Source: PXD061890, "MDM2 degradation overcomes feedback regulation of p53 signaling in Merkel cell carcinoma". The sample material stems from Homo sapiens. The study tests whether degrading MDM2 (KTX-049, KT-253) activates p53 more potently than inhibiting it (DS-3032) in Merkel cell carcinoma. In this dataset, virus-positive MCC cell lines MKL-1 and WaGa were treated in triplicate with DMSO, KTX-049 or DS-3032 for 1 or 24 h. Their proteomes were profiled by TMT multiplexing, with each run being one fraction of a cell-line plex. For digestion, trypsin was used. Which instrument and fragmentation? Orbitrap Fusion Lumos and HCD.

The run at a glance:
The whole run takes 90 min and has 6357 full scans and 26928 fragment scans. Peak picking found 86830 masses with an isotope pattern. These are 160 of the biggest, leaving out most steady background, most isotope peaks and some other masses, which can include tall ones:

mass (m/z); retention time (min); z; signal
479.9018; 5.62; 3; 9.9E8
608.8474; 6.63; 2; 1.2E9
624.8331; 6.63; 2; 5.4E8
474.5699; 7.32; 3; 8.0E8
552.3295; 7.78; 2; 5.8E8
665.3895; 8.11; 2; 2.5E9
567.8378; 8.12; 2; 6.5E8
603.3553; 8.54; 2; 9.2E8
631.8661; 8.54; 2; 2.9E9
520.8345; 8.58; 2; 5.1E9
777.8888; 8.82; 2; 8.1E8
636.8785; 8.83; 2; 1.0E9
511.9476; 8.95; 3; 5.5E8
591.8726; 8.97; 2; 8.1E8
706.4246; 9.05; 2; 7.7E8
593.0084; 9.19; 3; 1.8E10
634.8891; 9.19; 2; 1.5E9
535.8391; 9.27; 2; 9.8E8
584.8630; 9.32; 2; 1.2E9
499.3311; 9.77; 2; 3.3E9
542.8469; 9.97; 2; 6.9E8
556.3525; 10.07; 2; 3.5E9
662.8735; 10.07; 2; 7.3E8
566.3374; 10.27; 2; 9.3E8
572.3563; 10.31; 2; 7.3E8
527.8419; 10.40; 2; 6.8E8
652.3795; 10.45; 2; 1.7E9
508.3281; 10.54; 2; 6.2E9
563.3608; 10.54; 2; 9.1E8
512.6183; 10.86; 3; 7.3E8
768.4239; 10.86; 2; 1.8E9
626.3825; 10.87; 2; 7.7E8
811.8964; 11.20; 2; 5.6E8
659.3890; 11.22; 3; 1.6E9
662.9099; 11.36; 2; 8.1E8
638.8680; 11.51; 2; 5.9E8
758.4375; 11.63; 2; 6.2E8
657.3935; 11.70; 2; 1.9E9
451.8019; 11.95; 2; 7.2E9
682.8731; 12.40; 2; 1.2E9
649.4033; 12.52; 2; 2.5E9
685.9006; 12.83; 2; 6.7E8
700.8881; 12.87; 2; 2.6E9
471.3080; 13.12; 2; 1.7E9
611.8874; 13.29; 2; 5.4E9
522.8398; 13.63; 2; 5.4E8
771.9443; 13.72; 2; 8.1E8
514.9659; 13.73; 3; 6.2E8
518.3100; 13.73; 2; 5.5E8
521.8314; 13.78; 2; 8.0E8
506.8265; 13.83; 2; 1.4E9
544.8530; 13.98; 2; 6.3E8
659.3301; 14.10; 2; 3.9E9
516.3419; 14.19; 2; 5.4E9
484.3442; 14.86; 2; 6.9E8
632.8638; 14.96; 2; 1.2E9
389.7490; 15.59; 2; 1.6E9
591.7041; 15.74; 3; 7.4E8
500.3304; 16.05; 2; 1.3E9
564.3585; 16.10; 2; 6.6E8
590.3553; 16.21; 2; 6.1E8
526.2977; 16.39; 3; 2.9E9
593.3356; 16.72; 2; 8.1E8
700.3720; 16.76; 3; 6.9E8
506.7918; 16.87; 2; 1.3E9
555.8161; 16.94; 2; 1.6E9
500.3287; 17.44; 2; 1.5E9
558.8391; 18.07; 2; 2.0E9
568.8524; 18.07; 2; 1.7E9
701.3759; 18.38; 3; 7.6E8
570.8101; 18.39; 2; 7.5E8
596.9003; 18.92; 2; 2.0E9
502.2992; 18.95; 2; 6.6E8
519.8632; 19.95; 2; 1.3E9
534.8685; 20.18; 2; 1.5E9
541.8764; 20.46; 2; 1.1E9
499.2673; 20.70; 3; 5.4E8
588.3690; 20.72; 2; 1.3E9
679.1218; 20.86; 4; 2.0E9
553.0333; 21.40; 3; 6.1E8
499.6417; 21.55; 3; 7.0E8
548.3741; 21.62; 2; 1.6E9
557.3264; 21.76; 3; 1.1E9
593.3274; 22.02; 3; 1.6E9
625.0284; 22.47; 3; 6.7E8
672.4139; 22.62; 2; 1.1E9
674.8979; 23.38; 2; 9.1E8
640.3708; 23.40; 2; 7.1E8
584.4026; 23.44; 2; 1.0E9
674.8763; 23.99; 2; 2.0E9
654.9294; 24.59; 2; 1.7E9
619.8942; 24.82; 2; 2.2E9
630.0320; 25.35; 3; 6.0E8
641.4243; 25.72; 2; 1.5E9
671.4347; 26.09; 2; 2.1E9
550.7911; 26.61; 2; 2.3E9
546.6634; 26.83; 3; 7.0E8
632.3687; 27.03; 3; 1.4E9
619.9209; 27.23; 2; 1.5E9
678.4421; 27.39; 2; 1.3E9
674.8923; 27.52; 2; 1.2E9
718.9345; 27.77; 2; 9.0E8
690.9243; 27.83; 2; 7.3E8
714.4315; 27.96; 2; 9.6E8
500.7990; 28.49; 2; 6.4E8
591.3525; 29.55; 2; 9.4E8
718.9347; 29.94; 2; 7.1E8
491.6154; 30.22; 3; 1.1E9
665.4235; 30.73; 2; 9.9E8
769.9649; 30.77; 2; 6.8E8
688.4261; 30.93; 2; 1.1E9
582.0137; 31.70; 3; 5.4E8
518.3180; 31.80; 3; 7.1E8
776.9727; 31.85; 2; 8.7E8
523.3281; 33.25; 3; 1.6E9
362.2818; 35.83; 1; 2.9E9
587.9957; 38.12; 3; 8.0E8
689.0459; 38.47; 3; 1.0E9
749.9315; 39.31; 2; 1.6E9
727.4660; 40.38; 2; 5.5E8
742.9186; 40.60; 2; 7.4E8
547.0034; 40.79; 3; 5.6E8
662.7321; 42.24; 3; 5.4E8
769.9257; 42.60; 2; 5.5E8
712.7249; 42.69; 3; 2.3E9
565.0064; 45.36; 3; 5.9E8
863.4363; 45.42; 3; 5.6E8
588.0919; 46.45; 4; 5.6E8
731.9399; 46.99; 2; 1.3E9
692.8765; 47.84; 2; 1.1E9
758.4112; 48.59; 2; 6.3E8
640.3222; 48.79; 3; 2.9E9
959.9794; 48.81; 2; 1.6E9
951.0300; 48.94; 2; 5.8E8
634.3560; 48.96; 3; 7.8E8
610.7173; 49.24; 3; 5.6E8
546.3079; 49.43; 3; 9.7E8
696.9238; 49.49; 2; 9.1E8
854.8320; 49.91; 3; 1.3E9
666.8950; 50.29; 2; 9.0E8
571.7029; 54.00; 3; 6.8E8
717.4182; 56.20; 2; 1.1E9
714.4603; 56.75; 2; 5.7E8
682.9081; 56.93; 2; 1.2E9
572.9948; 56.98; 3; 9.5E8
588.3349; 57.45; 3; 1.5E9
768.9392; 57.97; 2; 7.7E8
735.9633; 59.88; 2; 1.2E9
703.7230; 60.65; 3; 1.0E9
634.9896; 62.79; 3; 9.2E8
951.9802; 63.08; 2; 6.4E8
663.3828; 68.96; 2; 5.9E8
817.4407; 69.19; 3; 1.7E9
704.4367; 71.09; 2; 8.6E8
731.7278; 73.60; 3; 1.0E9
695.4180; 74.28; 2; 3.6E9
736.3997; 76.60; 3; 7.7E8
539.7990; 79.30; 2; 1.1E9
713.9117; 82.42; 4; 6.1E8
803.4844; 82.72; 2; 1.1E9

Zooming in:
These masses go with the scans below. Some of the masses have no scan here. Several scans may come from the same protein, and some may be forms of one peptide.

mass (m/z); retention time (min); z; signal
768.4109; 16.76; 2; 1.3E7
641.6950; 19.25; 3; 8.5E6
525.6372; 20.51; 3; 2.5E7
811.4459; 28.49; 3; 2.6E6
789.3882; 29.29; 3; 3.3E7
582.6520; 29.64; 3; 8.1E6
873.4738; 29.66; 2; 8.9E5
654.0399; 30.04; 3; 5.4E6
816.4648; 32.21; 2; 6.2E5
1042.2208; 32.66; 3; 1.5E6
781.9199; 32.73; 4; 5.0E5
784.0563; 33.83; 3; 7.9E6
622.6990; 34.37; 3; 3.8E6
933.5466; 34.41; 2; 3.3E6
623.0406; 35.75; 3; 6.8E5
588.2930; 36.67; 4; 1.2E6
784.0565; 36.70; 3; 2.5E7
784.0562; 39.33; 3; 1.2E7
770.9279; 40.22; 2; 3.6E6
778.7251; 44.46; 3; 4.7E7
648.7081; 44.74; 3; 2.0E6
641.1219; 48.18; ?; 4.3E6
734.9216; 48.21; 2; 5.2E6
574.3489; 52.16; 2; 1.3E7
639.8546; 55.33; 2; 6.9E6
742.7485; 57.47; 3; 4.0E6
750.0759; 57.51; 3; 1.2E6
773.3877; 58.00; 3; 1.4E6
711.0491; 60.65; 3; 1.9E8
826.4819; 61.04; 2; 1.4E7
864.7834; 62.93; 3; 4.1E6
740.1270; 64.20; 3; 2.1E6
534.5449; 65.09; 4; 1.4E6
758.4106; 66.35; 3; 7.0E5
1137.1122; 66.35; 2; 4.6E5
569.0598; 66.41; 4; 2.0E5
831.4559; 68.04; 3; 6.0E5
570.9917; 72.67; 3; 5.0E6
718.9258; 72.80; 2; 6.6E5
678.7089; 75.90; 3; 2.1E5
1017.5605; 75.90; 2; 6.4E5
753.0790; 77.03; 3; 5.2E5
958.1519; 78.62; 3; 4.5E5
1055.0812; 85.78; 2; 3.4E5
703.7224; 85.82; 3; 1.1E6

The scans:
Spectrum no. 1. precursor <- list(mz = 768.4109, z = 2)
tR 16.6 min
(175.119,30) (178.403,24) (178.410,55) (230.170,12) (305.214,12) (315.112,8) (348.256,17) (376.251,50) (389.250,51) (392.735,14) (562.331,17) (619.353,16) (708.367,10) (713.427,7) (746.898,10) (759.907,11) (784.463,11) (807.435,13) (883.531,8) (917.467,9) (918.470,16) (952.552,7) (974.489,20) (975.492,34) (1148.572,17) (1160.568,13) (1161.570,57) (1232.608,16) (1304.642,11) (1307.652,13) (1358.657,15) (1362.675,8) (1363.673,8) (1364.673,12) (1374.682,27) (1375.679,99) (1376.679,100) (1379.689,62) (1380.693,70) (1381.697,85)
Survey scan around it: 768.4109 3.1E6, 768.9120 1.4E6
ID: [+304.2071]-AWGPTSQDTIR
Confidence in the match: very high, 99%
Other possibilities: nothing close
Fragment assignments:
175.119 → y1
305.214 → whole tag
348.256 → a1
376.251 → b1
389.250 → y3
562.331 → b2
619.353 → b3
917.467 → y8
974.489 → y9
1160.568 → y10

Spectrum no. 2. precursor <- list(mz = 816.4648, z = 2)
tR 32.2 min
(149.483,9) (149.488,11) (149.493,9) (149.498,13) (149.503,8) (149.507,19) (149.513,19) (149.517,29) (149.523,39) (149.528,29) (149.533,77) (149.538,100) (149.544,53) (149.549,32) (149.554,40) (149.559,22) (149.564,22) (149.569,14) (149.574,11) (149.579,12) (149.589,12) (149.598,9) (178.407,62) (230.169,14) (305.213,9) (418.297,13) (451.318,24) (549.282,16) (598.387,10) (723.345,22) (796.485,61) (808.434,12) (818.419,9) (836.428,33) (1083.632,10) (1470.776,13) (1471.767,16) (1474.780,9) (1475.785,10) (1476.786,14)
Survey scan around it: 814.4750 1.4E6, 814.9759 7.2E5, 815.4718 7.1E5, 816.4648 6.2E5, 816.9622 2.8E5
ID: [+304.2071]-EDSSLPTFK[+304.2071]
Confidence in the match: very high, 99%
Other possibilities: nothing close
Fragment assignments:
305.213 → whole tag
451.318 → y1
549.282 → b2
598.387 → y2
723.345 → b4
796.485 → y4
808.434 → a5
818.419 → b5-18
836.428 → b5
1083.632 → y7

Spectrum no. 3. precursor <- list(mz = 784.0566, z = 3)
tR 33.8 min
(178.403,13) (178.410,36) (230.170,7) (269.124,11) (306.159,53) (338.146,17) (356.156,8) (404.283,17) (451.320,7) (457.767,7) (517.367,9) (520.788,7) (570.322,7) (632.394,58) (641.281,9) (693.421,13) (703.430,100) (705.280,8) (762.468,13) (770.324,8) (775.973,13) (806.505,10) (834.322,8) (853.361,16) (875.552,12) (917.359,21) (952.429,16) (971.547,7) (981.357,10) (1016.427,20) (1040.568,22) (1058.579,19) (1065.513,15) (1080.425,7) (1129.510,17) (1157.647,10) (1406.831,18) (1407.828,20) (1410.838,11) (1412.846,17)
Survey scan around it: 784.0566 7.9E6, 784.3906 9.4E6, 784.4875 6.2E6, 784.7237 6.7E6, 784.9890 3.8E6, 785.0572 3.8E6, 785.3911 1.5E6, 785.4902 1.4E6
ID: [+304.2071]-VLDAPGGGSVLVM[+15.9949]EHM[+15.9949]DMR
Confidence in the match: very high, 98%
Other possibilities: nothing close
Fragment assignments:
269.124 → internal-PGGG
306.159 → y2
356.156 → internal-PGGGS
404.283 → b1
517.367 → b2
632.394 → b3
641.281 → y5-64
703.430 → b4
705.280 → y5
770.324 → y6-64
834.322 → y6
917.359 → y7-64
971.547 → b8
981.357 → y7
1016.427 → y8-64
1040.568 → b9-18
1058.579 → b9
1080.425 → y8
1129.510 → y9-64
1157.647 → b10

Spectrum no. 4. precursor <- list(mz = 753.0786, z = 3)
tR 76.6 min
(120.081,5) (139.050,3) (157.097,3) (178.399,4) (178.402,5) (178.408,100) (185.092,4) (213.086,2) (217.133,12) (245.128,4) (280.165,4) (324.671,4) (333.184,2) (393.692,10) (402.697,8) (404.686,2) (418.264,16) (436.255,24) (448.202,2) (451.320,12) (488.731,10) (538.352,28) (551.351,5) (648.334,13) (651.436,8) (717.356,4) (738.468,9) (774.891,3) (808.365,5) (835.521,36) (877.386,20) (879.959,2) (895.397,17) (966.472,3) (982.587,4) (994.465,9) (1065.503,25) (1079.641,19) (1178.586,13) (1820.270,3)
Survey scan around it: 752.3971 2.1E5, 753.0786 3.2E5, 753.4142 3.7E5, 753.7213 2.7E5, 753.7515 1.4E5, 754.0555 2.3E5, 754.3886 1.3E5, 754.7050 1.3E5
ID: [+304.2071]-MPDC[+57.0215]SVALPFPSISK[+304.2071]
Confidence in the match: very high, 99%
Other possibilities: nothing close
Fragment assignments:
120.081 → imm(F)
157.097 → internal-PS-28
185.092 → internal-PS
213.086 → internal-PD
217.133 → internal-PF-28
245.128 → internal-PF
418.264 → y5^2+
436.255 → b1
451.320 → y1
538.352 → y2
648.334 → b3
651.436 → y3
738.468 → y4
808.365 → b4
835.521 → y5
877.386 → b5-18
895.397 → b5
966.472 → a6
982.587 → y6
994.465 → b6
1065.503 → b7
1079.641 → y7
1178.586 → b8

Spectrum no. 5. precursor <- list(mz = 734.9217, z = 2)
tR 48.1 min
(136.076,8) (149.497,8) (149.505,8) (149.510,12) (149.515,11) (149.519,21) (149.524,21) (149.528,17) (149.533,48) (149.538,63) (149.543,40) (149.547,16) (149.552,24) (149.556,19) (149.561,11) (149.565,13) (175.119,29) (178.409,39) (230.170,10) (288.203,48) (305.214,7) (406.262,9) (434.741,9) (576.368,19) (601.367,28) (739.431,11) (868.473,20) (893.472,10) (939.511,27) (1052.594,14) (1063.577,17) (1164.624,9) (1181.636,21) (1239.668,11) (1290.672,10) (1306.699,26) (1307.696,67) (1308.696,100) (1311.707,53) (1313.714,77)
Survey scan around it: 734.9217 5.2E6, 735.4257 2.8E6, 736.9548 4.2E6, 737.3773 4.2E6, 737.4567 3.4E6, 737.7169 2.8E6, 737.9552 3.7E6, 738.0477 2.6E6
ID: [+304.2071]-TGIYEALELR
Confidence in the match: very high, 99%
Other possibilities: nothing close
Fragment assignments:
136.076 → imm(Y)
175.119 → y1
288.203 → y2
305.214 → whole tag
406.262 → b1
576.368 → b3
601.367 → y5
739.431 → b4
868.473 → b5
893.472 → y7
939.511 → b6
1052.594 → b7
1063.577 → y9
1181.636 → b8

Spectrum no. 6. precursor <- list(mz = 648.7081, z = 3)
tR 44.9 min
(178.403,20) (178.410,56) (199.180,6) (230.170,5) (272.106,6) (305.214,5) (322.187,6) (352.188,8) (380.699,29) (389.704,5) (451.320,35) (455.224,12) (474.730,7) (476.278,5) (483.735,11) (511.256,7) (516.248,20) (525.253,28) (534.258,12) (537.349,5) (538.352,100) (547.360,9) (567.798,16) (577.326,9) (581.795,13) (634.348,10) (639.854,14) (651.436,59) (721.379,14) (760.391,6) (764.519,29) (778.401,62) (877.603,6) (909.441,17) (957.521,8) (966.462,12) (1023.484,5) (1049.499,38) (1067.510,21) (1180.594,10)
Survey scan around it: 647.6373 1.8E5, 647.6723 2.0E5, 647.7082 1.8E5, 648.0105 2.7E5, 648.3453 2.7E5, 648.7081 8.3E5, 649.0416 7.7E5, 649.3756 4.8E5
ID: [+304.2071]-GGGTGSGMGTLLISK[+304.2071]
Confidence in the match: low, 50%
Other possibilities: [+304.2071]-GGGTGSGMGTLLLSK[+304.2071] - low, 50%
Fragment assignments for the leading candidate:
305.214 → whole tag
451.320 → y1
476.278 → b3
538.352 → y2
577.326 → b4
634.348 → b5
651.436 → y3
721.379 → b6
760.391 → b7-18
764.519 → y4
778.401 → b7
877.603 → y5
909.441 → b8
966.462 → b9
1049.499 → b10-18
1067.510 → b10
1180.594 → b11

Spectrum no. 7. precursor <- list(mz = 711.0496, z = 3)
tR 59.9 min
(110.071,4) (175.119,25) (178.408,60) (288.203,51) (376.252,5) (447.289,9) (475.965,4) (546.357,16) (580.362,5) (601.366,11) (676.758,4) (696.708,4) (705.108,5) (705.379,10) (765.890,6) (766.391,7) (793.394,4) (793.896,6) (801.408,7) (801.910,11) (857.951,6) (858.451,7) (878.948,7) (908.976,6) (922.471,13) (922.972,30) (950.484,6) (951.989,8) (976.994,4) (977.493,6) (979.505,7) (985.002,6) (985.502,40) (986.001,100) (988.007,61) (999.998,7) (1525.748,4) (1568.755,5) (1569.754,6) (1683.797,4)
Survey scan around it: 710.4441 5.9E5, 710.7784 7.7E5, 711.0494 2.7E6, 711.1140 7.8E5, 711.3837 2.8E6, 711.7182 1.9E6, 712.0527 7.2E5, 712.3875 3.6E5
ID: [+304.2071]-AAVPSGASTGIYEALELR with a sodium ion in place of a proton (+21.982 Da) (unlocalised)
Confidence in the match: low, 40%
Other possibilities: something else - low, 60%
Fragment assignments:
175.119 → y1
288.203 → y2
376.252 → b1
447.289 → b2
546.357 → b3
601.366 → y5
705.379 → prec-17^3+
793.394 → y15^2+
793.896 → y15^2+ M+1
1568.755 → y15-17
1569.754 → y15-17 M+1

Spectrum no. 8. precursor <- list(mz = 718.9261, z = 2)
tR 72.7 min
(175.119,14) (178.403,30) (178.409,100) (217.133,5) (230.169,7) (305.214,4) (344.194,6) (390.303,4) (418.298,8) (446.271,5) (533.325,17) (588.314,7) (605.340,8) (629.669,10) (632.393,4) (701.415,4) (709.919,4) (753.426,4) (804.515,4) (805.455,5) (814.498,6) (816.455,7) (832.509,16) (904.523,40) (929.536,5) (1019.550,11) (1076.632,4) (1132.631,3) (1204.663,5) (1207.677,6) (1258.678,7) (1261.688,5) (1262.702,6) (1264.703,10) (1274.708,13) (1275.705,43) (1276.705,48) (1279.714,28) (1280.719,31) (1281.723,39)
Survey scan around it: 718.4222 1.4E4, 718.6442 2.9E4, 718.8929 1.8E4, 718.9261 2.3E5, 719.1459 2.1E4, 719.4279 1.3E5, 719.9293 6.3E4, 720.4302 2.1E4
ID: [+304.2071]-LDVSLPFVSR
Confidence in the match: very high, 99%
Other possibilities: nothing close
Fragment assignments:
175.119 → y1
305.214 → whole tag
344.194 → y3-17
390.303 → a1
418.298 → b1
533.325 → b2
588.314 → y5-17
605.340 → y5
632.393 → b3
701.415 → b4-18
709.919 → prec-18^2+
804.515 → a5
805.455 → y7
814.498 → b5-18
832.509 → b5
904.523 → y8
1019.550 → y9
1076.632 → b7

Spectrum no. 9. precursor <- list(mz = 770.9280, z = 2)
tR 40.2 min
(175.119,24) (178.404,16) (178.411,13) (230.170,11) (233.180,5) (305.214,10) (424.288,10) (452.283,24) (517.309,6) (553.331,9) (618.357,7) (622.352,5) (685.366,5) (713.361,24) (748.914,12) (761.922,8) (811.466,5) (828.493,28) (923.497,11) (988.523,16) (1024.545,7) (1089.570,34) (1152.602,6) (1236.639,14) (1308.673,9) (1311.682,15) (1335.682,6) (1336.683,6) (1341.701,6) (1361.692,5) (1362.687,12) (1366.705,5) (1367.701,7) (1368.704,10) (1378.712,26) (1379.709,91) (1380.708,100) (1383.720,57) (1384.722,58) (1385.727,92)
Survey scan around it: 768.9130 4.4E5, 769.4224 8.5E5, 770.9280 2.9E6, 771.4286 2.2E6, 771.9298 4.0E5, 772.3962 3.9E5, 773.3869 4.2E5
ID: [+304.2071]-FTC[+57.0215]PLTGATLR
Confidence in the match: very high, 99%
Other possibilities: nothing close
Fragment assignments:
175.119 → y1
305.214 → whole tag
424.288 → a1
452.283 → b1
517.309 → y5
553.331 → b2
618.357 → y6
685.366 → a3
713.361 → b3
761.922 → prec-18^2+
811.466 → y8-17
828.493 → y8
923.497 → b5
988.523 → y9
1024.545 → b6
1089.570 → y10
1152.602 → b8

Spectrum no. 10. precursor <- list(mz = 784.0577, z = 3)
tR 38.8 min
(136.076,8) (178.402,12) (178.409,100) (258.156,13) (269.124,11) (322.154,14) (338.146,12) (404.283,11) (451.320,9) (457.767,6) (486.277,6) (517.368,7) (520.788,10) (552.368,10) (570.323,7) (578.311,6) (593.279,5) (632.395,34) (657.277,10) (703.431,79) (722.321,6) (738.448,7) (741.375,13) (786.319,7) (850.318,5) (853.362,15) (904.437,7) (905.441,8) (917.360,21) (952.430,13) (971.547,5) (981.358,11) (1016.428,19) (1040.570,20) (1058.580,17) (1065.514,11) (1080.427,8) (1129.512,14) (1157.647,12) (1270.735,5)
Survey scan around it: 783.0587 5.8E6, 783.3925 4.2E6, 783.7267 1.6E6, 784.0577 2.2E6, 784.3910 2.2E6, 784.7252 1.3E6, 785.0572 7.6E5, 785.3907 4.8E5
The same precursor as scan 3, but 5 min later. A modification may sit on another residue here, which would move the fragments between the two sites. Shared peaks include scan 3's b2, b3, b4, b8, b9, b10, y7 and y8.
ID: [+304.2071]-VLDAPGGGSVLVMEHM[+15.9949]DM[+15.9949]R
Confidence in the match: high, 95%
Other possibilities: nothing close
Fragment assignments:
258.156 → y2-64
269.124 → internal-PGGG
322.154 → y2
404.283 → b1
517.368 → b2
632.395 → b3
657.277 → y5-64
703.431 → b4
786.319 → y6-64
850.318 → y6
917.360 → y7-64
971.547 → b8
981.358 → y7
1016.428 → y8-64
1040.570 → b9-18
1058.580 → b9
1080.427 → y8
1129.512 → y9-64
1157.647 → b10
1270.735 → b11
Probably mixed in: [+304.2071]-SDAYYC[+57.0215]TGDVTAWTK[+304.2071]/3 at m/z 782.72, with y1 451.320, y2 552.368, b3 578.311, y3 738.448, b4 741.375, b5 904.437

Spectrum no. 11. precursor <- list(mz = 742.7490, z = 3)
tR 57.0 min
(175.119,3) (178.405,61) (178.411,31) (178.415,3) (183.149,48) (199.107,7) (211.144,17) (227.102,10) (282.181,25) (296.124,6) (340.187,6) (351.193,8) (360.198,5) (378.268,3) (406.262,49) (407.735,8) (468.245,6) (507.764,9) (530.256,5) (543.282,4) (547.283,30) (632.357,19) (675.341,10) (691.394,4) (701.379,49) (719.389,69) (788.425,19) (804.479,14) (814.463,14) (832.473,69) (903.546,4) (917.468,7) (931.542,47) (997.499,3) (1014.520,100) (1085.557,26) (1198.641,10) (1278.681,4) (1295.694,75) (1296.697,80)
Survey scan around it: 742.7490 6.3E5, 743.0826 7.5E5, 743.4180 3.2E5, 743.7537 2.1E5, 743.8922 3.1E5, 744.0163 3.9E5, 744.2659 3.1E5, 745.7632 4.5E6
ID: [+304.2071]-TPESIVPIAPELQPSTSR
Confidence in the match: very high, 99%
Other possibilities: nothing close
Fragment assignments:
175.119 → y1
183.149 → internal-PI-28
199.107 → internal-PE-28
211.144 → internal-PI
227.102 → internal-PE
282.181 → internal-PIA
340.187 → internal-PEL
378.268 → a1
406.262 → b1
468.245 → internal-PELQ
507.764 → y9^2+
530.256 → y5-17
543.282 → y10^2+
547.283 → y5
632.357 → b3
675.341 → y6
691.394 → a4
701.379 → b4-18
719.389 → b4
788.425 → y7
804.479 → a5
814.463 → b5-18
832.473 → b5
903.546 → a6
917.468 → y8
931.542 → b6
997.499 → y9-17
1014.520 → y9
1085.557 → y10
1198.641 → y11
1295.694 → y12
1296.697 → y12 M+1

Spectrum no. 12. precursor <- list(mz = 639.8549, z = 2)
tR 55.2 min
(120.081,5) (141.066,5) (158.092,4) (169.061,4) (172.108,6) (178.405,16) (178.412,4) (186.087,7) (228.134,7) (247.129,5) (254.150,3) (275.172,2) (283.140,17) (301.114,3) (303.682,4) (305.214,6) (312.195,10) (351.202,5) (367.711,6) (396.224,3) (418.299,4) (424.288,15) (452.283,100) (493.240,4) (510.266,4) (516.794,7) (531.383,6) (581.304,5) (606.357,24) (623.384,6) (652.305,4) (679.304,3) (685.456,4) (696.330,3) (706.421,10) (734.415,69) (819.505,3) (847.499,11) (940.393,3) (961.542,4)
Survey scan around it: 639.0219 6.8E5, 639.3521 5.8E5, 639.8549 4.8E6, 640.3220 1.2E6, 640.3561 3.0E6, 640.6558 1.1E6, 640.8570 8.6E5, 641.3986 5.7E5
ID: [+304.2071]-FPGQLNADL
Confidence in the match: very high, 99%
Other possibilities: nothing close
Fragment assignments:
120.081 → imm(F)
158.092 → internal-GQ-28
186.087 → internal-GQ
228.134 → internal-LN
247.129 → y2
283.140 → internal-PGQ
301.114 → internal-NAD
305.214 → whole tag
396.224 → internal-PGQL
424.288 → a1
452.283 → b1
510.266 → internal-PGQLN
581.304 → internal-PGQLNA
606.357 → b3
706.421 → a4
734.415 → b4
819.505 → a5
847.499 → b5
961.542 → b6

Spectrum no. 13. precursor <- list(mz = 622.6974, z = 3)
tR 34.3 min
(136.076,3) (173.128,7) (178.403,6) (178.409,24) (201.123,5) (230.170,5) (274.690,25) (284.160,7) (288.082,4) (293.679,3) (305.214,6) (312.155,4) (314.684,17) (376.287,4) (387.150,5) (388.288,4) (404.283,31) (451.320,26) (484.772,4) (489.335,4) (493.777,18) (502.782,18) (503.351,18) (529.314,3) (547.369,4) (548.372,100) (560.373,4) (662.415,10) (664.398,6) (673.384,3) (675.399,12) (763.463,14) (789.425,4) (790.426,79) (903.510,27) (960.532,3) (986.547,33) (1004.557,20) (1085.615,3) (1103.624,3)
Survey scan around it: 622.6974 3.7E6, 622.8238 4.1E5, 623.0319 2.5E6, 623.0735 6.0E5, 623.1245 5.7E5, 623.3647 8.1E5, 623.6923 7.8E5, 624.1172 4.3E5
ID: [+304.2071]-VVGDDLTVTNPK[+304.2071]
Confidence in the match: very high, 99%
Other possibilities: nothing close
Fragment assignments:
173.128 → internal-TV-28
201.123 → internal-TV
274.690 → y2^2+
288.082 → internal-GDD
305.214 → whole tag
376.287 → a1
387.150 → internal-VGDD
404.283 → b1
451.320 → y1
503.351 → b2
548.372 → y2
560.373 → b3
662.415 → y3
675.399 → b4
763.463 → y4
790.426 → b5
903.510 → b6
986.547 → b7-18
1004.557 → b7
1085.615 → b8-18
1103.624 → b8

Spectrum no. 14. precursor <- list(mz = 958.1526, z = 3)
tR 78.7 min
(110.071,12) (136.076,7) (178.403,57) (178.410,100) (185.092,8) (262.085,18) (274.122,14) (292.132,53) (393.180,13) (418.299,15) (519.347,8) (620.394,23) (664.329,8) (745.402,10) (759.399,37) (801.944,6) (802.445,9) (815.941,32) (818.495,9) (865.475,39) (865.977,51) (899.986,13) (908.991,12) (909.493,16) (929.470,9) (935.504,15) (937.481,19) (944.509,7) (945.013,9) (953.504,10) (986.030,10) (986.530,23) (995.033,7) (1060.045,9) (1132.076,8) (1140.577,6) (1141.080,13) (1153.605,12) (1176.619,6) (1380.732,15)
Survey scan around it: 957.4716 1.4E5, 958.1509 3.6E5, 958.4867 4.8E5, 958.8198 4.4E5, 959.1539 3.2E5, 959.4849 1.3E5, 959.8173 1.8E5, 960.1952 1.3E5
ID: [+304.2071]-LTTPTYGDLNHLVSATM[+15.9949]SGVTTC[+57.0215]L
Confidence in the match: very high, 99%
Other possibilities: nothing close
Fragment assignments:
110.071 → imm(H)
136.076 → imm(Y)
262.085 → internal-TC[+57.0215]
274.122 → y2-18
292.132 → y2
393.180 → y3
418.299 → b1
519.347 → b2
620.394 → b3
759.399 → b11^2+
815.941 → b12^2+
818.495 → b5
865.475 → b13^2+
865.977 → b13^2+ M+1
899.986 → b14-18^2+
908.991 → b14^2+
909.493 → b14^2+ M+1
935.504 → b15-18^2+
944.509 → b15^2+
945.013 → b15^2+ M+1
986.030 → b16-18^2+
986.530 → b16-18^2+ M+1
995.033 → b16^2+
1060.045 → b17-17^2+
1140.577 → b19^2+
1141.080 → b19^2+ M+1
1153.605 → b8
1380.732 → b10

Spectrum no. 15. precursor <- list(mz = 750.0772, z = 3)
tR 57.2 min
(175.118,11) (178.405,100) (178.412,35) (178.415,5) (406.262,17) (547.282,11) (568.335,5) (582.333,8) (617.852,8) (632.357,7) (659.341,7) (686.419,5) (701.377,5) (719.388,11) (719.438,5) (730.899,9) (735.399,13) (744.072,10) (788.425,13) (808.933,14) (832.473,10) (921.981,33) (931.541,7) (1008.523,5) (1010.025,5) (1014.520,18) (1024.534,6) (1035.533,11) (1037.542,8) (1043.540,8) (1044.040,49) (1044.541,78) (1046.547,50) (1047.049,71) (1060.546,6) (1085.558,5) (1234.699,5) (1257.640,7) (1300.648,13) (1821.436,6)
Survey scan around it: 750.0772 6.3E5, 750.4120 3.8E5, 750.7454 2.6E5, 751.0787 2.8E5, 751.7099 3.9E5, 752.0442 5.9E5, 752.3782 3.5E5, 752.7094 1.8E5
ID: unidentified

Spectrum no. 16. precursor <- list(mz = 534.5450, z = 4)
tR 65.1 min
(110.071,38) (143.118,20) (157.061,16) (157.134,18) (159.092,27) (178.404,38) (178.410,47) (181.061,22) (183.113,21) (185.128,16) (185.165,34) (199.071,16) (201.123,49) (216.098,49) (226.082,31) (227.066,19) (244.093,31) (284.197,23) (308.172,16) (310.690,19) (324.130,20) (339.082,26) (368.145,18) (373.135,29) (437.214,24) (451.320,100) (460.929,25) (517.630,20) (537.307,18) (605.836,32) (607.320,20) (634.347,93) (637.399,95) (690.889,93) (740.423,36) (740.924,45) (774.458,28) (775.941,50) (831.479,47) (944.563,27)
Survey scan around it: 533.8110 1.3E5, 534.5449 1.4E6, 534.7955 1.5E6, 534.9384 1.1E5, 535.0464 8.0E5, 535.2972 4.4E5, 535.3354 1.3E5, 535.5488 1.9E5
ID: NEEVLAVLGHELGHWK[+304.2071]
Confidence in the match: very high, 99%
Other possibilities: nothing close
Fragment assignments:
110.071 → imm(H)
157.134 → internal-LA-28
159.092 → imm(W)
185.128 → internal-LA
216.098 → a2
226.082 → b2-18
227.066 → b2-17
244.093 → b2
284.197 → internal-VLA
308.172 → internal-LGH
310.690 → y2-17^2+
324.130 → internal-GHE
373.135 → b3
437.214 → internal-LGHE
451.320 → y1
460.929 → y9^3+
517.630 → y11^3+
537.307 → y6^2+
605.836 → y7^2+
634.347 → y8^2+
637.399 → y2
690.889 → y9^2+
740.423 → y10^2+
740.924 → y10^2+ M+1
774.458 → y3
775.941 → y11^2+
831.479 → y4
944.563 → y5

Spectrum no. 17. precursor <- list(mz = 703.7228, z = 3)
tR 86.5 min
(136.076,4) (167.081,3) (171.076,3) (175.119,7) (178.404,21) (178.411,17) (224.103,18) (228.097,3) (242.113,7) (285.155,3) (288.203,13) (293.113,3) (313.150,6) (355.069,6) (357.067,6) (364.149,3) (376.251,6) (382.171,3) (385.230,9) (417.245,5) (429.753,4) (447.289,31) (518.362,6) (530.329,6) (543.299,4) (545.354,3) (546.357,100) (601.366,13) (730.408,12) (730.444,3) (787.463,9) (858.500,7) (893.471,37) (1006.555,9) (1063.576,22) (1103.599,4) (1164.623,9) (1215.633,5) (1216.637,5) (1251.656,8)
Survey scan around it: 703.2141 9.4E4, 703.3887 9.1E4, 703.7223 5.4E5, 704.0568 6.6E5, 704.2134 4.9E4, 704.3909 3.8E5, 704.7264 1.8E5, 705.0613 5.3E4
Relative to scan 5, the neutral mass is about 640.32 Da heavier. Recurring here: scan 5's y1, y2, y5, y7 and y9.
ID: [+304.2071]-AAVPSGASTGIYEALELR
Confidence in the match: very high, 99%
Other possibilities: nothing close
Fragment assignments:
136.076 → imm(Y)
175.119 → y1
224.103 → internal-PSG-18
242.113 → internal-PSG
288.203 → y2
293.113 → internal-YE
313.150 → internal-PSGA
364.149 → internal-YEA
376.251 → b1
417.245 → y3
447.289 → b2
518.362 → a3
530.329 → y4
546.357 → b3
601.366 → y5
730.408 → y6
730.444 → b5
787.463 → b6
858.500 → b7
893.471 → y7
1006.555 → y8
1063.576 → y9
1103.599 → b10
1164.623 → y10
1251.656 → y11

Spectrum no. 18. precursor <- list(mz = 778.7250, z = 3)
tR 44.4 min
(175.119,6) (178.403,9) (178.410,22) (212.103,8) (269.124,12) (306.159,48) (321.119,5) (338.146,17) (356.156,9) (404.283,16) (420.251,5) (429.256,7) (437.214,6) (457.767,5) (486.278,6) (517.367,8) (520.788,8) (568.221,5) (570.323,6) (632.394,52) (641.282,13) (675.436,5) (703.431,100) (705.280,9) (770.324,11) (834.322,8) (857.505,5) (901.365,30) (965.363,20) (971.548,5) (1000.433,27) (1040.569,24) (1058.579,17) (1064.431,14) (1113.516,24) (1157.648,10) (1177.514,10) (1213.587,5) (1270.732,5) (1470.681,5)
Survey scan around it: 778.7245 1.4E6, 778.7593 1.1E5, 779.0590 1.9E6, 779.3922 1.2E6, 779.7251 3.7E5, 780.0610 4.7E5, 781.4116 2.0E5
Against scan 3, the neutral mass is about 15.99 Da lighter. Recurring here: that scan's b3, b4, b8, b9, b10, y2, y5 and y6. Shifted by that mass: scan 3's y7 to 965.363, y8 to 1064.431.
ID: [+304.2071]-VLDAPGGGSVLVMEHM[+15.9949]DMR
Confidence in the match: very high, 98%
Other possibilities: nothing close
Fragment assignments:
175.119 → y1
212.103 → internal-PGG
269.124 → internal-PGGG
306.159 → y2
356.156 → internal-PGGGS
404.283 → b1
517.367 → b2
568.221 → y4
632.394 → b3
641.282 → y5-64
675.436 → a4
703.431 → b4
705.280 → y5
770.324 → y6-64
834.322 → y6
857.505 → b6
901.365 → y7-64
965.363 → y7
971.548 → b8
1000.433 → y8-64
1040.569 → b9-18
1058.579 → b9
1064.431 → y8
1113.516 → y9-64
1157.648 → b10
1177.514 → y9
1270.732 → b11
1470.681 → y14-64

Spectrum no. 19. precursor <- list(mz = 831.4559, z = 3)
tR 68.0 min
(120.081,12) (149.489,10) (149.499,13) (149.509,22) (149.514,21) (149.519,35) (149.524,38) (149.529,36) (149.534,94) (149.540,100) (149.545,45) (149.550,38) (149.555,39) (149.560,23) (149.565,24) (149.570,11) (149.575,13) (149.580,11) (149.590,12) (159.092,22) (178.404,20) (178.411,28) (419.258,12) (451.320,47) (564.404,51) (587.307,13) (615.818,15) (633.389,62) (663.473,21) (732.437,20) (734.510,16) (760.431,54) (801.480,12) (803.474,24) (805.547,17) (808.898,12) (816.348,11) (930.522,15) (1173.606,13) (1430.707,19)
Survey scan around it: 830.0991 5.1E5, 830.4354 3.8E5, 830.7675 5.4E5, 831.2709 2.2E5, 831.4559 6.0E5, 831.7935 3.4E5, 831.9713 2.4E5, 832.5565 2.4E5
ID: [+304.2071]-SQLPAEGDAGAEWAAAVLK[+304.2071]
Confidence in the match: high, 90%
Other possibilities: nothing close
Fragment assignments:
159.092 → imm(W)
451.320 → y1
564.404 → y2
633.389 → b3
663.473 → y3
734.510 → y4
801.480 → b5
805.547 → y5
930.522 → b6
1173.606 → b9
1430.707 → b12

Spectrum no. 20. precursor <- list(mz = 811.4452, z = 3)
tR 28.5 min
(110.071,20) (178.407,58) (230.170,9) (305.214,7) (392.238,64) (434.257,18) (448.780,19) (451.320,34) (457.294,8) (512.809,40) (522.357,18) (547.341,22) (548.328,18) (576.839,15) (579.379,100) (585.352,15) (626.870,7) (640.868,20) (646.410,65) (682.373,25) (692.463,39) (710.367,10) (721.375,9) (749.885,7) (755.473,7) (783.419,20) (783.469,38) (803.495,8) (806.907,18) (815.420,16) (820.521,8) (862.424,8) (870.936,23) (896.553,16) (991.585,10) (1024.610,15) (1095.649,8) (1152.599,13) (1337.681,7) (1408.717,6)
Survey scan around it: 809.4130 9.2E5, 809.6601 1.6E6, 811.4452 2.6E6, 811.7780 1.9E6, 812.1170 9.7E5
ID: [+304.2071]-EIVHIQAGQC[+57.0215]GN[+0.9840]QIGAK[+304.2071]
Confidence in the match: low, 45%
Other possibilities: [+304.2071]-EIVHIQAGQ[+0.9840]C[+57.0215]GNQIGAK[+304.2071] - very low, 25%; [+304.2071]-EIVHLQAGQ[+0.9840]C[+57.0215]GNQIGAK[+304.2071] - very low, 25%
Fragment assignments for the leading candidate:
110.071 → imm(H)
305.214 → whole tag
392.238 → b4^2+
434.257 → b1
448.780 → b5^2+
451.320 → y1
512.809 → b6^2+
522.357 → y2
547.341 → b2
548.328 → b7^2+
576.839 → b8^2+
579.379 → y3
640.868 → b9^2+
646.410 → b3
692.463 → y4
755.473 → a4
783.469 → b4
803.495 → y5-17
806.907 → b12^2+
820.521 → y5
862.424 → b13-17^2+
870.936 → b13^2+
896.553 → b5
1024.610 → b6
1095.649 → b7
1152.599 → y8
1337.681 → y10
1408.717 → y11

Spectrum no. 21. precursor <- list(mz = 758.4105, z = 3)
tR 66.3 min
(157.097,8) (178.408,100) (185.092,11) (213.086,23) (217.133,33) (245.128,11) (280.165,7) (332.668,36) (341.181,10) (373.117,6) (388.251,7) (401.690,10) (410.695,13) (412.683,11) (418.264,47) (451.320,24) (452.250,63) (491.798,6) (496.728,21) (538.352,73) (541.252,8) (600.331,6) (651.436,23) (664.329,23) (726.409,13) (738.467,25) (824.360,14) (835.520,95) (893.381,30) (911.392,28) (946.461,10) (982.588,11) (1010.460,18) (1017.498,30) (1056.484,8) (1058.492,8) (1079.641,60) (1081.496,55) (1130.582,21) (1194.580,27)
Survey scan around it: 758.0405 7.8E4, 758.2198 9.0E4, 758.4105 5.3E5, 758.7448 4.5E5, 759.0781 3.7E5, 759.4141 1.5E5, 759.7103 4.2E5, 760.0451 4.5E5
Against scan 4, the neutral mass is about 16.00 Da heavier. The peaks in common include that scan's y1, y2, y3, y4, y5, y5^2+, y6 and y7. Moved by the same mass: that scan's b1 to 452.250, b3 to 664.329, b4 to 824.360, b5 to 911.392, b6 to 1010.460.
ID: [+304.2071]-M[+15.9949]PDC[+57.0215]SVALPFPSISK[+304.2071]
Confidence in the match: very high, 99%
Other possibilities: nothing close
Fragment assignments:
157.097 → internal-PS-28
185.092 → internal-PS
213.086 → internal-PD
217.133 → internal-PF-28
245.128 → internal-PF
373.117 → internal-PDC[+57.0215]
418.264 → y5^2+
451.320 → y1
452.250 → b1
491.798 → y6^2+
538.352 → y2
600.331 → b3-64
651.436 → y3
664.329 → b3
738.467 → y4
824.360 → b4
835.520 → y5
893.381 → b5-18
911.392 → b5
946.461 → b6-64
982.588 → y6
1010.460 → b6
1017.498 → b7-64
1079.641 → y7
1081.496 → b7
1130.582 → b8-64
1194.580 → b8

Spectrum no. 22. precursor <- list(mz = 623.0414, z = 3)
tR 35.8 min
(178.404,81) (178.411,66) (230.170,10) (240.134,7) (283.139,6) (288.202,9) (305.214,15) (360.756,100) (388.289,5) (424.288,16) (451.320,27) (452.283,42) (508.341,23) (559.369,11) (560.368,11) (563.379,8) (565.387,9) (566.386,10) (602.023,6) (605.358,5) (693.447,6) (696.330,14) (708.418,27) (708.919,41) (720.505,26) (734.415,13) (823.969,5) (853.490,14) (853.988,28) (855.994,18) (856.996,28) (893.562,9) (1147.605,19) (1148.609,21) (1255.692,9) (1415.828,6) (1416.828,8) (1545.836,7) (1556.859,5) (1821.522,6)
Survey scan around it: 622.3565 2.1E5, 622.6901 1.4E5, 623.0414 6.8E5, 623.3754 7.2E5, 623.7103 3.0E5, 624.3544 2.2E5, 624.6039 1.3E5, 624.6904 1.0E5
ID: [+304.2071]-FPGQLNADLRK[+304.2071]
Confidence in the match: high, 90%
Other possibilities: nothing close
Fragment assignments:
283.139 → internal-PGQ
305.214 → whole tag
360.756 → y3^2+
424.288 → a1
451.320 → y1
452.283 → b1
708.418 → y10^2+
708.919 → y10^2+ M+1
720.505 → y3
734.415 → b4
1147.605 → b8
1148.609 → b8 M+1
1415.828 → y10
1416.828 → y10 M+1

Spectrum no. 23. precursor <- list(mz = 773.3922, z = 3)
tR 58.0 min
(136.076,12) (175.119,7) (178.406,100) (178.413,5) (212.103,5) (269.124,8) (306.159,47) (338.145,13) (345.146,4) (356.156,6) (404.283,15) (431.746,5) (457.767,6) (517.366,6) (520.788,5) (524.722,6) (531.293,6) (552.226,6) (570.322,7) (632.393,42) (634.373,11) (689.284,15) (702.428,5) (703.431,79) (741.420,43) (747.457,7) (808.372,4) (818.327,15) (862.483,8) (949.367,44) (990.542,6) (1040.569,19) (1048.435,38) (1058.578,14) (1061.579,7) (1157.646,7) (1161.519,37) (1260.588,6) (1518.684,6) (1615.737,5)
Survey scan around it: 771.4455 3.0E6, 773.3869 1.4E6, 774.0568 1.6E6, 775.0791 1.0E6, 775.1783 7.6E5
Against scan 18, the neutral mass is about 16.00 Da lighter. Recurring here: that scan's b1, b2, b3, b4, b9, b10, y1 and y2. Moved by the same mass: that scan's y4 to 552.226, y5 to 689.284, y6 to 818.327, y7 to 949.367, y8 to 1048.435.
ID: [+304.2071]-VLDAPGGGSVLVMEHMDMR
Confidence in the match: very high, 99%
Other possibilities: nothing close
Fragment assignments:
175.119 → y1
212.103 → internal-PGG
269.124 → internal-PGGG
306.159 → y2
345.146 → y5^2+
356.156 → internal-PGGGS
404.283 → b1
517.366 → b2
524.722 → y8^2+
552.226 → y4
632.393 → b3
689.284 → y5
703.431 → b4
808.372 → y15^2+
818.327 → y6
949.367 → y7
1040.569 → b9-18
1048.435 → y8
1058.578 → b9
1157.646 → b10
1161.519 → y9
1260.588 → y10
1518.684 → y14
1615.737 → y15

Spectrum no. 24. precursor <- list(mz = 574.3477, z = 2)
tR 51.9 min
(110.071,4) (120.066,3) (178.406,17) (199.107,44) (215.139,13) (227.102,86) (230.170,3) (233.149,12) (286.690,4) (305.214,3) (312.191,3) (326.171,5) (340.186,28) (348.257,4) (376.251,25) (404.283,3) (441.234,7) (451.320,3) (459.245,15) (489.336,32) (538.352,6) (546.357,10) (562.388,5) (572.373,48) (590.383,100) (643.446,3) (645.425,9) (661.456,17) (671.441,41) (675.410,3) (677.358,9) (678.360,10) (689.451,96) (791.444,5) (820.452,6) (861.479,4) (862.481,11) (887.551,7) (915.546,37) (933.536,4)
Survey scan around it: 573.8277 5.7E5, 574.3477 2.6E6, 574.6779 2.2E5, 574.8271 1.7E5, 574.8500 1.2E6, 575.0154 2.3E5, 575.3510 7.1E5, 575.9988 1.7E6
ID: [+304.2071]-ALTVPELT
Confidence in the match: very high, 99%
Other possibilities: nothing close
Fragment assignments:
120.066 → y1
199.107 → internal-PE-28
215.139 → y2-18
227.102 → internal-PE
233.149 → y2
305.214 → whole tag
326.171 → internal-VPE
340.186 → internal-PEL
348.257 → a1
376.251 → b1
441.234 → y4-18
459.245 → y4
489.336 → b2
562.388 → a3
572.373 → b3-18
590.383 → b3
661.456 → a4
671.441 → b4-18
689.451 → b4
887.551 → a6
915.546 → b6

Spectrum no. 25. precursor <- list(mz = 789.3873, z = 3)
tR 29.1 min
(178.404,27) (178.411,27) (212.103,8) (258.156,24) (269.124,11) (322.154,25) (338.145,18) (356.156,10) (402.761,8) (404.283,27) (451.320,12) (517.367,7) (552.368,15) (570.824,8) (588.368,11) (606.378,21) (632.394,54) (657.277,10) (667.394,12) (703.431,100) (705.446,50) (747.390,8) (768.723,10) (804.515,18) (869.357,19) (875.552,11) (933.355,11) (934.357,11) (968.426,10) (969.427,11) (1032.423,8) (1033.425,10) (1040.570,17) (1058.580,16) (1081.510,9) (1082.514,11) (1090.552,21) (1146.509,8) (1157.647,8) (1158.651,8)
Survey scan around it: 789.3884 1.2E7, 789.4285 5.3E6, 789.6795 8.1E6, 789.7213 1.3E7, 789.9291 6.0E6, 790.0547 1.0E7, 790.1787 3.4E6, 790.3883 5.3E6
ID: [+304.2071]-VLDAPGGGSVLVM[+15.9949]EHMDM[+31.9898]R
Confidence in the match: very low, 25%
Other possibilities: [+304.2071]-VLDAPGGGSVLVMEHM[+15.9949]DM[+31.9898]R - very low, 15%; something else - low, 60%
Fragment assignments for the leading candidate:
212.103 → internal-PGG
269.124 → internal-PGGG
338.145 → y2
356.156 → internal-PGGGS
404.283 → b1
517.367 → b2
632.394 → b3
703.431 → b4
933.355 → y7-64
934.357 → y7-64 M+1
1032.423 → y8-64
1033.425 → y8-64 M+1
1040.570 → b9-18
1058.580 → b9
1157.647 → b10
1158.651 → b10 M+1

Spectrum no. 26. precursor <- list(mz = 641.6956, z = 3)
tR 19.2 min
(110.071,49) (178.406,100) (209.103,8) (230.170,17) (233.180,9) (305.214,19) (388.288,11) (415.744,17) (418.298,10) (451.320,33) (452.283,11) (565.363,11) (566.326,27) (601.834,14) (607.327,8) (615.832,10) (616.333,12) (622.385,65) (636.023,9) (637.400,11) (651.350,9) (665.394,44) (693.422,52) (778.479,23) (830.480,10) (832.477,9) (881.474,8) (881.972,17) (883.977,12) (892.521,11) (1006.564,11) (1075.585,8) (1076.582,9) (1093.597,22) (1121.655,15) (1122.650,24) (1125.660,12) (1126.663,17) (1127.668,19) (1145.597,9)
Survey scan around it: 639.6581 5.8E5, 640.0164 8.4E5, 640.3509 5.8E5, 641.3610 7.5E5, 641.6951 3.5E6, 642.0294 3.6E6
ID: [+304.2071]-FNVINGGSHAGNK[+304.2071]
Confidence in the match: very high, 99%
Other possibilities: nothing close
Fragment assignments:
110.071 → imm(H)
209.103 → internal-HA
305.214 → whole tag
415.744 → y5^2+
451.320 → y1
452.283 → b1
565.363 → y2
566.326 → b2
615.832 → b9^2+
616.333 → b9^2+ M+1
622.385 → y3
636.023 → prec-17^3+
637.400 → a3
651.350 → b10^2+
665.394 → b3
693.422 → y4
778.479 → b4
830.480 → y5
892.521 → b5
1006.564 → b7
1075.585 → b8-18
1076.582 → b8-18 M+1
1093.597 → b8
1145.597 → y9

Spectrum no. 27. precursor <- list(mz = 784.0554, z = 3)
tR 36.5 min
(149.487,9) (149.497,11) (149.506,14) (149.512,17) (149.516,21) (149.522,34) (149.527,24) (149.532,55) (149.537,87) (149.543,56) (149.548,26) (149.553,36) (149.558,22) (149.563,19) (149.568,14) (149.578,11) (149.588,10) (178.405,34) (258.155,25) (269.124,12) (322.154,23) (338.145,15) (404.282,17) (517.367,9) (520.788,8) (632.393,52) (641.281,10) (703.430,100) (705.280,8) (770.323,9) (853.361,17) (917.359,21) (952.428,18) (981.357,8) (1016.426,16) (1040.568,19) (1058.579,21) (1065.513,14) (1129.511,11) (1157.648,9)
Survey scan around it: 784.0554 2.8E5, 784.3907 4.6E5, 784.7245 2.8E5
Same precursor as scan 3, but 3 min later. A modification may sit on another residue here, which would move the fragments between the two sites. Recurring here: that scan's b1, b2, b3, b4, b9, b10, y5 and y7.
ID: [+304.2071]-VLDAPGGGSVLVM[+15.9949]EHMDM[+15.9949]R
Confidence in the match: high, 95%
Other possibilities: nothing close
Fragment assignments:
258.155 → y2-64
269.124 → internal-PGGG
322.154 → y2
404.282 → b1
517.367 → b2
632.393 → b3
641.281 → y5-64
703.430 → b4
705.280 → y5
770.323 → y6-64
917.359 → y7-64
981.357 → y7
1016.426 → y8-64
1040.568 → b9-18
1058.579 → b9
1129.511 → y9-64
1157.648 → b10

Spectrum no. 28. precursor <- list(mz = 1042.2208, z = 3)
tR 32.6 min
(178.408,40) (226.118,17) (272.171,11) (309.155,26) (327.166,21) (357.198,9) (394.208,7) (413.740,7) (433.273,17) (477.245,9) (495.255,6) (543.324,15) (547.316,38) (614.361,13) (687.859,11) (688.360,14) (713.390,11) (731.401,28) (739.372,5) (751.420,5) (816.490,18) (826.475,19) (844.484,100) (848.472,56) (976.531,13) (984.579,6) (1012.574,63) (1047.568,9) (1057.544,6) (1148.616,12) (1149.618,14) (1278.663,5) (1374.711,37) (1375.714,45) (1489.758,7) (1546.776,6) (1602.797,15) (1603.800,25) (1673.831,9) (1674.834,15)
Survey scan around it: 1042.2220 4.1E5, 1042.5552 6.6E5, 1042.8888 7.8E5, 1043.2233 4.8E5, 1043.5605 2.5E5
ID: [+304.2071]-QNPSLPAPQTLAGGNPETAQPHAGTLPR
Confidence in the match: very high, 99%
Other possibilities: nothing close
Fragment assignments:
226.118 → internal-PQ
272.171 → y2
309.155 → internal-PQT-18
327.166 → internal-PQT
394.208 → internal-PAPQ
433.273 → b1
495.255 → internal-PAPQT
543.324 → y5
547.316 → b2
614.361 → y6
687.859 → y13^2+
688.360 → y13^2+ M+1
713.390 → b4-18
731.401 → b4
751.420 → y7
816.490 → a5
826.475 → b5-18
844.484 → b5
848.472 → y8
976.531 → y9
984.579 → a7
1012.574 → b7
1047.568 → y10
1148.616 → y11
1149.618 → y11 M+1
1374.711 → y13
1375.714 → y13 M+1
1602.797 → y16
1603.800 → y16 M+1
1673.831 → y17
1674.834 → y17 M+1

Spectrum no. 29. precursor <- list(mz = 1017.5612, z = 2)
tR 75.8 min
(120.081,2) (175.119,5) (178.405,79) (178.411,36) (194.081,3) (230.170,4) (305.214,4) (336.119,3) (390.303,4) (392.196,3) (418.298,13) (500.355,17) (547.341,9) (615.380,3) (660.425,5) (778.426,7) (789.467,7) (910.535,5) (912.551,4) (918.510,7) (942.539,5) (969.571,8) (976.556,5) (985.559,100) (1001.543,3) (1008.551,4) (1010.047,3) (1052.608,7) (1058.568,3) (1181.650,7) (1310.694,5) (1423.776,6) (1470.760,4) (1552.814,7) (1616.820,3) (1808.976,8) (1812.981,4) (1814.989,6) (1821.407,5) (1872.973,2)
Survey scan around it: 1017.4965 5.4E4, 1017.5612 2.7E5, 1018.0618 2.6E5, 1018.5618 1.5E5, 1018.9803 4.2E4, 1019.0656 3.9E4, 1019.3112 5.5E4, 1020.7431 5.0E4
ID: [+304.2071]-IELEEM[+15.9949]GPSLDLVLR
Confidence in the match: very high, 99%
Other possibilities: nothing close
Fragment assignments:
175.119 → y1
305.214 → whole tag
390.303 → a1
418.298 → b1
500.355 → y4
547.341 → b2
615.380 → y5
660.425 → b3
789.467 → b4
912.551 → y8
918.510 → b5
969.571 → y9
985.559 → prec-64^2+
1001.543 → b6-64
1008.551 → prec-18^2+
1052.608 → y10-64
1058.568 → b7-64
1181.650 → y11-64
1310.694 → y12-64
1423.776 → y13-64
1470.760 → y13-17
1552.814 → y14-64
1616.820 → y14

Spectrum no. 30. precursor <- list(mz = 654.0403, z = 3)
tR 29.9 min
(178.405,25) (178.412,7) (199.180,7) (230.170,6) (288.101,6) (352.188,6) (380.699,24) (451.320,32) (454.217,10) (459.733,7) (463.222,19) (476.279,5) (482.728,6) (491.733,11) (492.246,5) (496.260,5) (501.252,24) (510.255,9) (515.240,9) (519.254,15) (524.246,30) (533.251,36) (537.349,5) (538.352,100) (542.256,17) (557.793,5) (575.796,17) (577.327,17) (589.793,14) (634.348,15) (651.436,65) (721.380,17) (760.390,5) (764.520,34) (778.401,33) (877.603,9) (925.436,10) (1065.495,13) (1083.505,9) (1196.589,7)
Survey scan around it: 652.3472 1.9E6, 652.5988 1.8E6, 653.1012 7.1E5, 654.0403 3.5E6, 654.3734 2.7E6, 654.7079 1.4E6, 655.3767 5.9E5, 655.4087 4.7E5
ID: [+304.2071]-GGGTGSGM[+15.9949]GTLLISK[+304.2071]
Confidence in the match: low, 50%
Other possibilities: [+304.2071]-GGGTGSGM[+15.9949]GTLLLSK[+304.2071] - low, 50%
Fragment assignments for the leading candidate:
451.320 → y1
476.279 → b3
538.352 → y2
577.327 → b4
634.348 → b5
651.436 → y3
721.380 → b6
760.390 → b7-18
764.520 → y4
778.401 → b7
877.603 → y5
925.436 → b8
1065.495 → b10-18
1083.505 → b10
1196.589 → b11

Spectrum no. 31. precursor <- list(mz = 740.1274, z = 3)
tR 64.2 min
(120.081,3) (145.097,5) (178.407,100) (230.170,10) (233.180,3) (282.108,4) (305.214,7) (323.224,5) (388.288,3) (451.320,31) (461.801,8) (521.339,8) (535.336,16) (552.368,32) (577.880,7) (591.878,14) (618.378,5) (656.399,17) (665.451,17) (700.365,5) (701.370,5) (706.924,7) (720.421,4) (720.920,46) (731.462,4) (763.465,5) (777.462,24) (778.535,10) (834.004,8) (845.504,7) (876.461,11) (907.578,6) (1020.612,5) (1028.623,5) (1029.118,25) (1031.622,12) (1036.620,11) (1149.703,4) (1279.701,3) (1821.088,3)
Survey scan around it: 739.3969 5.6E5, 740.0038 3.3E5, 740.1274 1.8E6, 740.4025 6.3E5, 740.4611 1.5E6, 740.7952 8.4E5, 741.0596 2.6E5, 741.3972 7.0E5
ID: [+304.2071]-K[+304.2071]GQFIEELITK[+304.2071]
Confidence in the match: very high, 99%
Other possibilities: nothing close
Fragment assignments:
120.081 → imm(F)
305.214 → whole tag
451.320 → y1
461.801 → b3^2+
535.336 → b4^2+
552.368 → y2
591.878 → b5^2+
656.399 → b6^2+
665.451 → y3
720.920 → b7^2+
777.462 → b8^2+
778.535 → y4
834.004 → b9^2+
907.578 → y5
1036.620 → y6
1149.703 → y7

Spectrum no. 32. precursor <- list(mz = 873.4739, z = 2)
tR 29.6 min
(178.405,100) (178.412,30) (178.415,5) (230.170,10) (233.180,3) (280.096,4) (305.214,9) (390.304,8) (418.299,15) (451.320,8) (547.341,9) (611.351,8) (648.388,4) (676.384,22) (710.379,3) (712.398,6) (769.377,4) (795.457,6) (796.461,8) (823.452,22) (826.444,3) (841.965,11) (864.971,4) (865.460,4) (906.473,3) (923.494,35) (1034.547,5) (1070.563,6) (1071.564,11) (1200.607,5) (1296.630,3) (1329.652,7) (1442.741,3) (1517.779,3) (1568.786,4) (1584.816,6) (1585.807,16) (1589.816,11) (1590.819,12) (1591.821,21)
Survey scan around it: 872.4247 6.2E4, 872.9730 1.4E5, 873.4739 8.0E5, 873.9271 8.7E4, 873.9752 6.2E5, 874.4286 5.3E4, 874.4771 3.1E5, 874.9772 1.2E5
ID: [+304.2071]-LEEFPNTC[+57.0215]K[+304.2071]
Confidence in the match: very high, 99%
Other possibilities: nothing close
Fragment assignments:
305.214 → whole tag
390.304 → a1
418.299 → b1
451.320 → y1
547.341 → b2
611.351 → y2
648.388 → a3
676.384 → b3
712.398 → y3
795.457 → a4
823.452 → b4
826.444 → y4
906.473 → y5-17
923.494 → y5
1034.547 → b6
1070.563 → y6

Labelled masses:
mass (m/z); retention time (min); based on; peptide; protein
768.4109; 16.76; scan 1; [+304.2071]-AWGPTSQDTIR; UBXN6
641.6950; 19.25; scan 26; [+304.2071]-FNVINGGSHAGNK[+304.2071]; ENO1 (or a close relative)
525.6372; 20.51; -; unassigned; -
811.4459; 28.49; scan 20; [+304.2071]-EIVHIQAGQC[+57.0215]GN[+0.9840]QIGAK[+304.2071] (site uncertain); TUBB (or a close relative)
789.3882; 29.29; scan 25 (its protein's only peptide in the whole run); [+304.2071]-VLDAPGGGSVLVM[+15.9949]EHMDM[+31.9898]R (only a guess); FN3KRP, if the peptide is right (rests on one peptide)
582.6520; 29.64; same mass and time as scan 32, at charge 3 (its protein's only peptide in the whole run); [+304.2071]-LEEFPNTC[+57.0215]K[+304.2071]; LONP2 (rests on one peptide)
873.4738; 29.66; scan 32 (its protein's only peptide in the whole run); [+304.2071]-LEEFPNTC[+57.0215]K[+304.2071]; LONP2 (rests on one peptide)
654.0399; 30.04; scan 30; [+304.2071]-GGGTGSGM[+15.9949]GTLLISK[+304.2071] (I or L uncertain); TUBB (or a close relative)
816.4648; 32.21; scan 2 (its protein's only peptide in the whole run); [+304.2071]-EDSSLPTFK[+304.2071]; FIGNL1 (rests on one peptide)
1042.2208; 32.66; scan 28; [+304.2071]-QNPSLPAPQTLAGGNPETAQPHAGTLPR; ARHGAP17
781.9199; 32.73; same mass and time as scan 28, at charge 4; [+304.2071]-QNPSLPAPQTLAGGNPETAQPHAGTLPR; ARHGAP17
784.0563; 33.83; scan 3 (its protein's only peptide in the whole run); [+304.2071]-VLDAPGGGSVLVM[+15.9949]EHM[+15.9949]DMR; FN3KRP (rests on one peptide)
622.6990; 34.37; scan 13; [+304.2071]-VVGDDLTVTNPK[+304.2071]; ENO1
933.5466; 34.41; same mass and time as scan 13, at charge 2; [+304.2071]-VVGDDLTVTNPK[+304.2071]; ENO1
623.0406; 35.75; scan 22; [+304.2071]-FPGQLNADLRK[+304.2071]; TUBB (or a close relative)
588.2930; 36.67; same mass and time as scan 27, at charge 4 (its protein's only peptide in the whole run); [+304.2071]-VLDAPGGGSVLVM[+15.9949]EHMDM[+15.9949]R; FN3KRP (rests on one peptide)
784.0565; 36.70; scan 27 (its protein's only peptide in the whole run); [+304.2071]-VLDAPGGGSVLVM[+15.9949]EHMDM[+15.9949]R; FN3KRP (rests on one peptide)
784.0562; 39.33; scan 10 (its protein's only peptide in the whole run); [+304.2071]-VLDAPGGGSVLVMEHM[+15.9949]DM[+15.9949]R; FN3KRP (rests on one peptide)
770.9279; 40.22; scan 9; [+304.2071]-FTC[+57.0215]PLTGATLR; UBXN6
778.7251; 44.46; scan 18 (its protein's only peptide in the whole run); [+304.2071]-VLDAPGGGSVLVMEHM[+15.9949]DMR; FN3KRP (rests on one peptide)
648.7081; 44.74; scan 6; [+304.2071]-GGGTGSGMGTLLISK[+304.2071] (I or L uncertain); TUBB (or a close relative)
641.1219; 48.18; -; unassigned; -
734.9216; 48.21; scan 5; [+304.2071]-TGIYEALELR; ENO1 (or a close relative)
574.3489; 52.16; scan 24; [+304.2071]-ALTVPELT; TUBB (or a close relative)
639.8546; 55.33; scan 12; [+304.2071]-FPGQLNADL; TUBB (or a close relative)
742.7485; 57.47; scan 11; [+304.2071]-TPESIVPIAPELQPSTSR; MDC1
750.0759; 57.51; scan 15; unassigned; -
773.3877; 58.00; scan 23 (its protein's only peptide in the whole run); [+304.2071]-VLDAPGGGSVLVMEHMDMR; FN3KRP (rests on one peptide)
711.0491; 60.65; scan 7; [+304.2071]-AAVPSGASTGIYEALELR with a sodium ion in place of a proton (+21.982 Da) (unlocalised) (only a guess); ENO1 (or a close relative), if the peptide is right
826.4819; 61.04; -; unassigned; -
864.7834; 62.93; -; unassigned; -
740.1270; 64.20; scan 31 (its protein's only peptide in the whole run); [+304.2071]-K[+304.2071]GQFIEELITK[+304.2071]; TRIP4 (rests on one peptide)
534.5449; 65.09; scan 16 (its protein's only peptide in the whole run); NEEVLAVLGHELGHWK[+304.2071]; ZMPSTE24 (rests on one peptide)
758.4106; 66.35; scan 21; [+304.2071]-M[+15.9949]PDC[+57.0215]SVALPFPSISK[+304.2071]; MDC1
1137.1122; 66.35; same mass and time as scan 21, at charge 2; [+304.2071]-M[+15.9949]PDC[+57.0215]SVALPFPSISK[+304.2071]; MDC1
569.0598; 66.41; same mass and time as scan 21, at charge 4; [+304.2071]-M[+15.9949]PDC[+57.0215]SVALPFPSISK[+304.2071]; MDC1
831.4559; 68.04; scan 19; [+304.2071]-SQLPAEGDAGAEWAAAVLK[+304.2071]; MDC1
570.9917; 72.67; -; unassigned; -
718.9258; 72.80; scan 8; [+304.2071]-LDVSLPFVSR; MDC1
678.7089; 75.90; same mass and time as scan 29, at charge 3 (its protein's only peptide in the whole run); [+304.2071]-IELEEM[+15.9949]GPSLDLVLR; RPF2 (rests on one peptide)
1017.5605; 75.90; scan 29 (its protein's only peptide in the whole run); [+304.2071]-IELEEM[+15.9949]GPSLDLVLR; RPF2 (rests on one peptide)
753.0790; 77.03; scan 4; [+304.2071]-MPDC[+57.0215]SVALPFPSISK[+304.2071]; MDC1
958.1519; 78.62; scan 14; [+304.2071]-LTTPTYGDLNHLVSATM[+15.9949]SGVTTC[+57.0215]L; TUBB (or a close relative)
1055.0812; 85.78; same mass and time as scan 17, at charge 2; [+304.2071]-AAVPSGASTGIYEALELR; ENO1 (or a close relative)
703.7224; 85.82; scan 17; [+304.2071]-AAVPSGASTGIYEALELR; ENO1 (or a close relative)

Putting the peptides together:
- Scans 1 and 9: 2 peptides of UBX domain-containing protein 6 (UBXN6, Q9BZV1). These scans cover residues 70-80 and 123-133 of its 441 residues.
- Scans 4, 8, 11, 19 and 21: 4 peptides of Mediator of DNA damage checkpoint protein 1 (MDC1, Q14676). These scans cover residues 59-73, 133-142, 598-616 and 1567-1584 of its 2089 residues.
- Scans 5, 13, 17 and 26: 4 peptides of Alpha-enolase (ENO1, P06733). These scans cover residues 33-50, 150-162 and 315-326 of its 434 residues. 3 of the peptides could also come from a close relative. Scan 7 may belong here too.
- Scans 6, 12, 14, 20, 22, 24 and 30: 6 peptides of Tubulin beta chain (TUBB, P07437). These scans cover residues 3-19, 140-154, 217-240, 242-252 and 283-290 of its 444 residues. Each could also come from a close relative.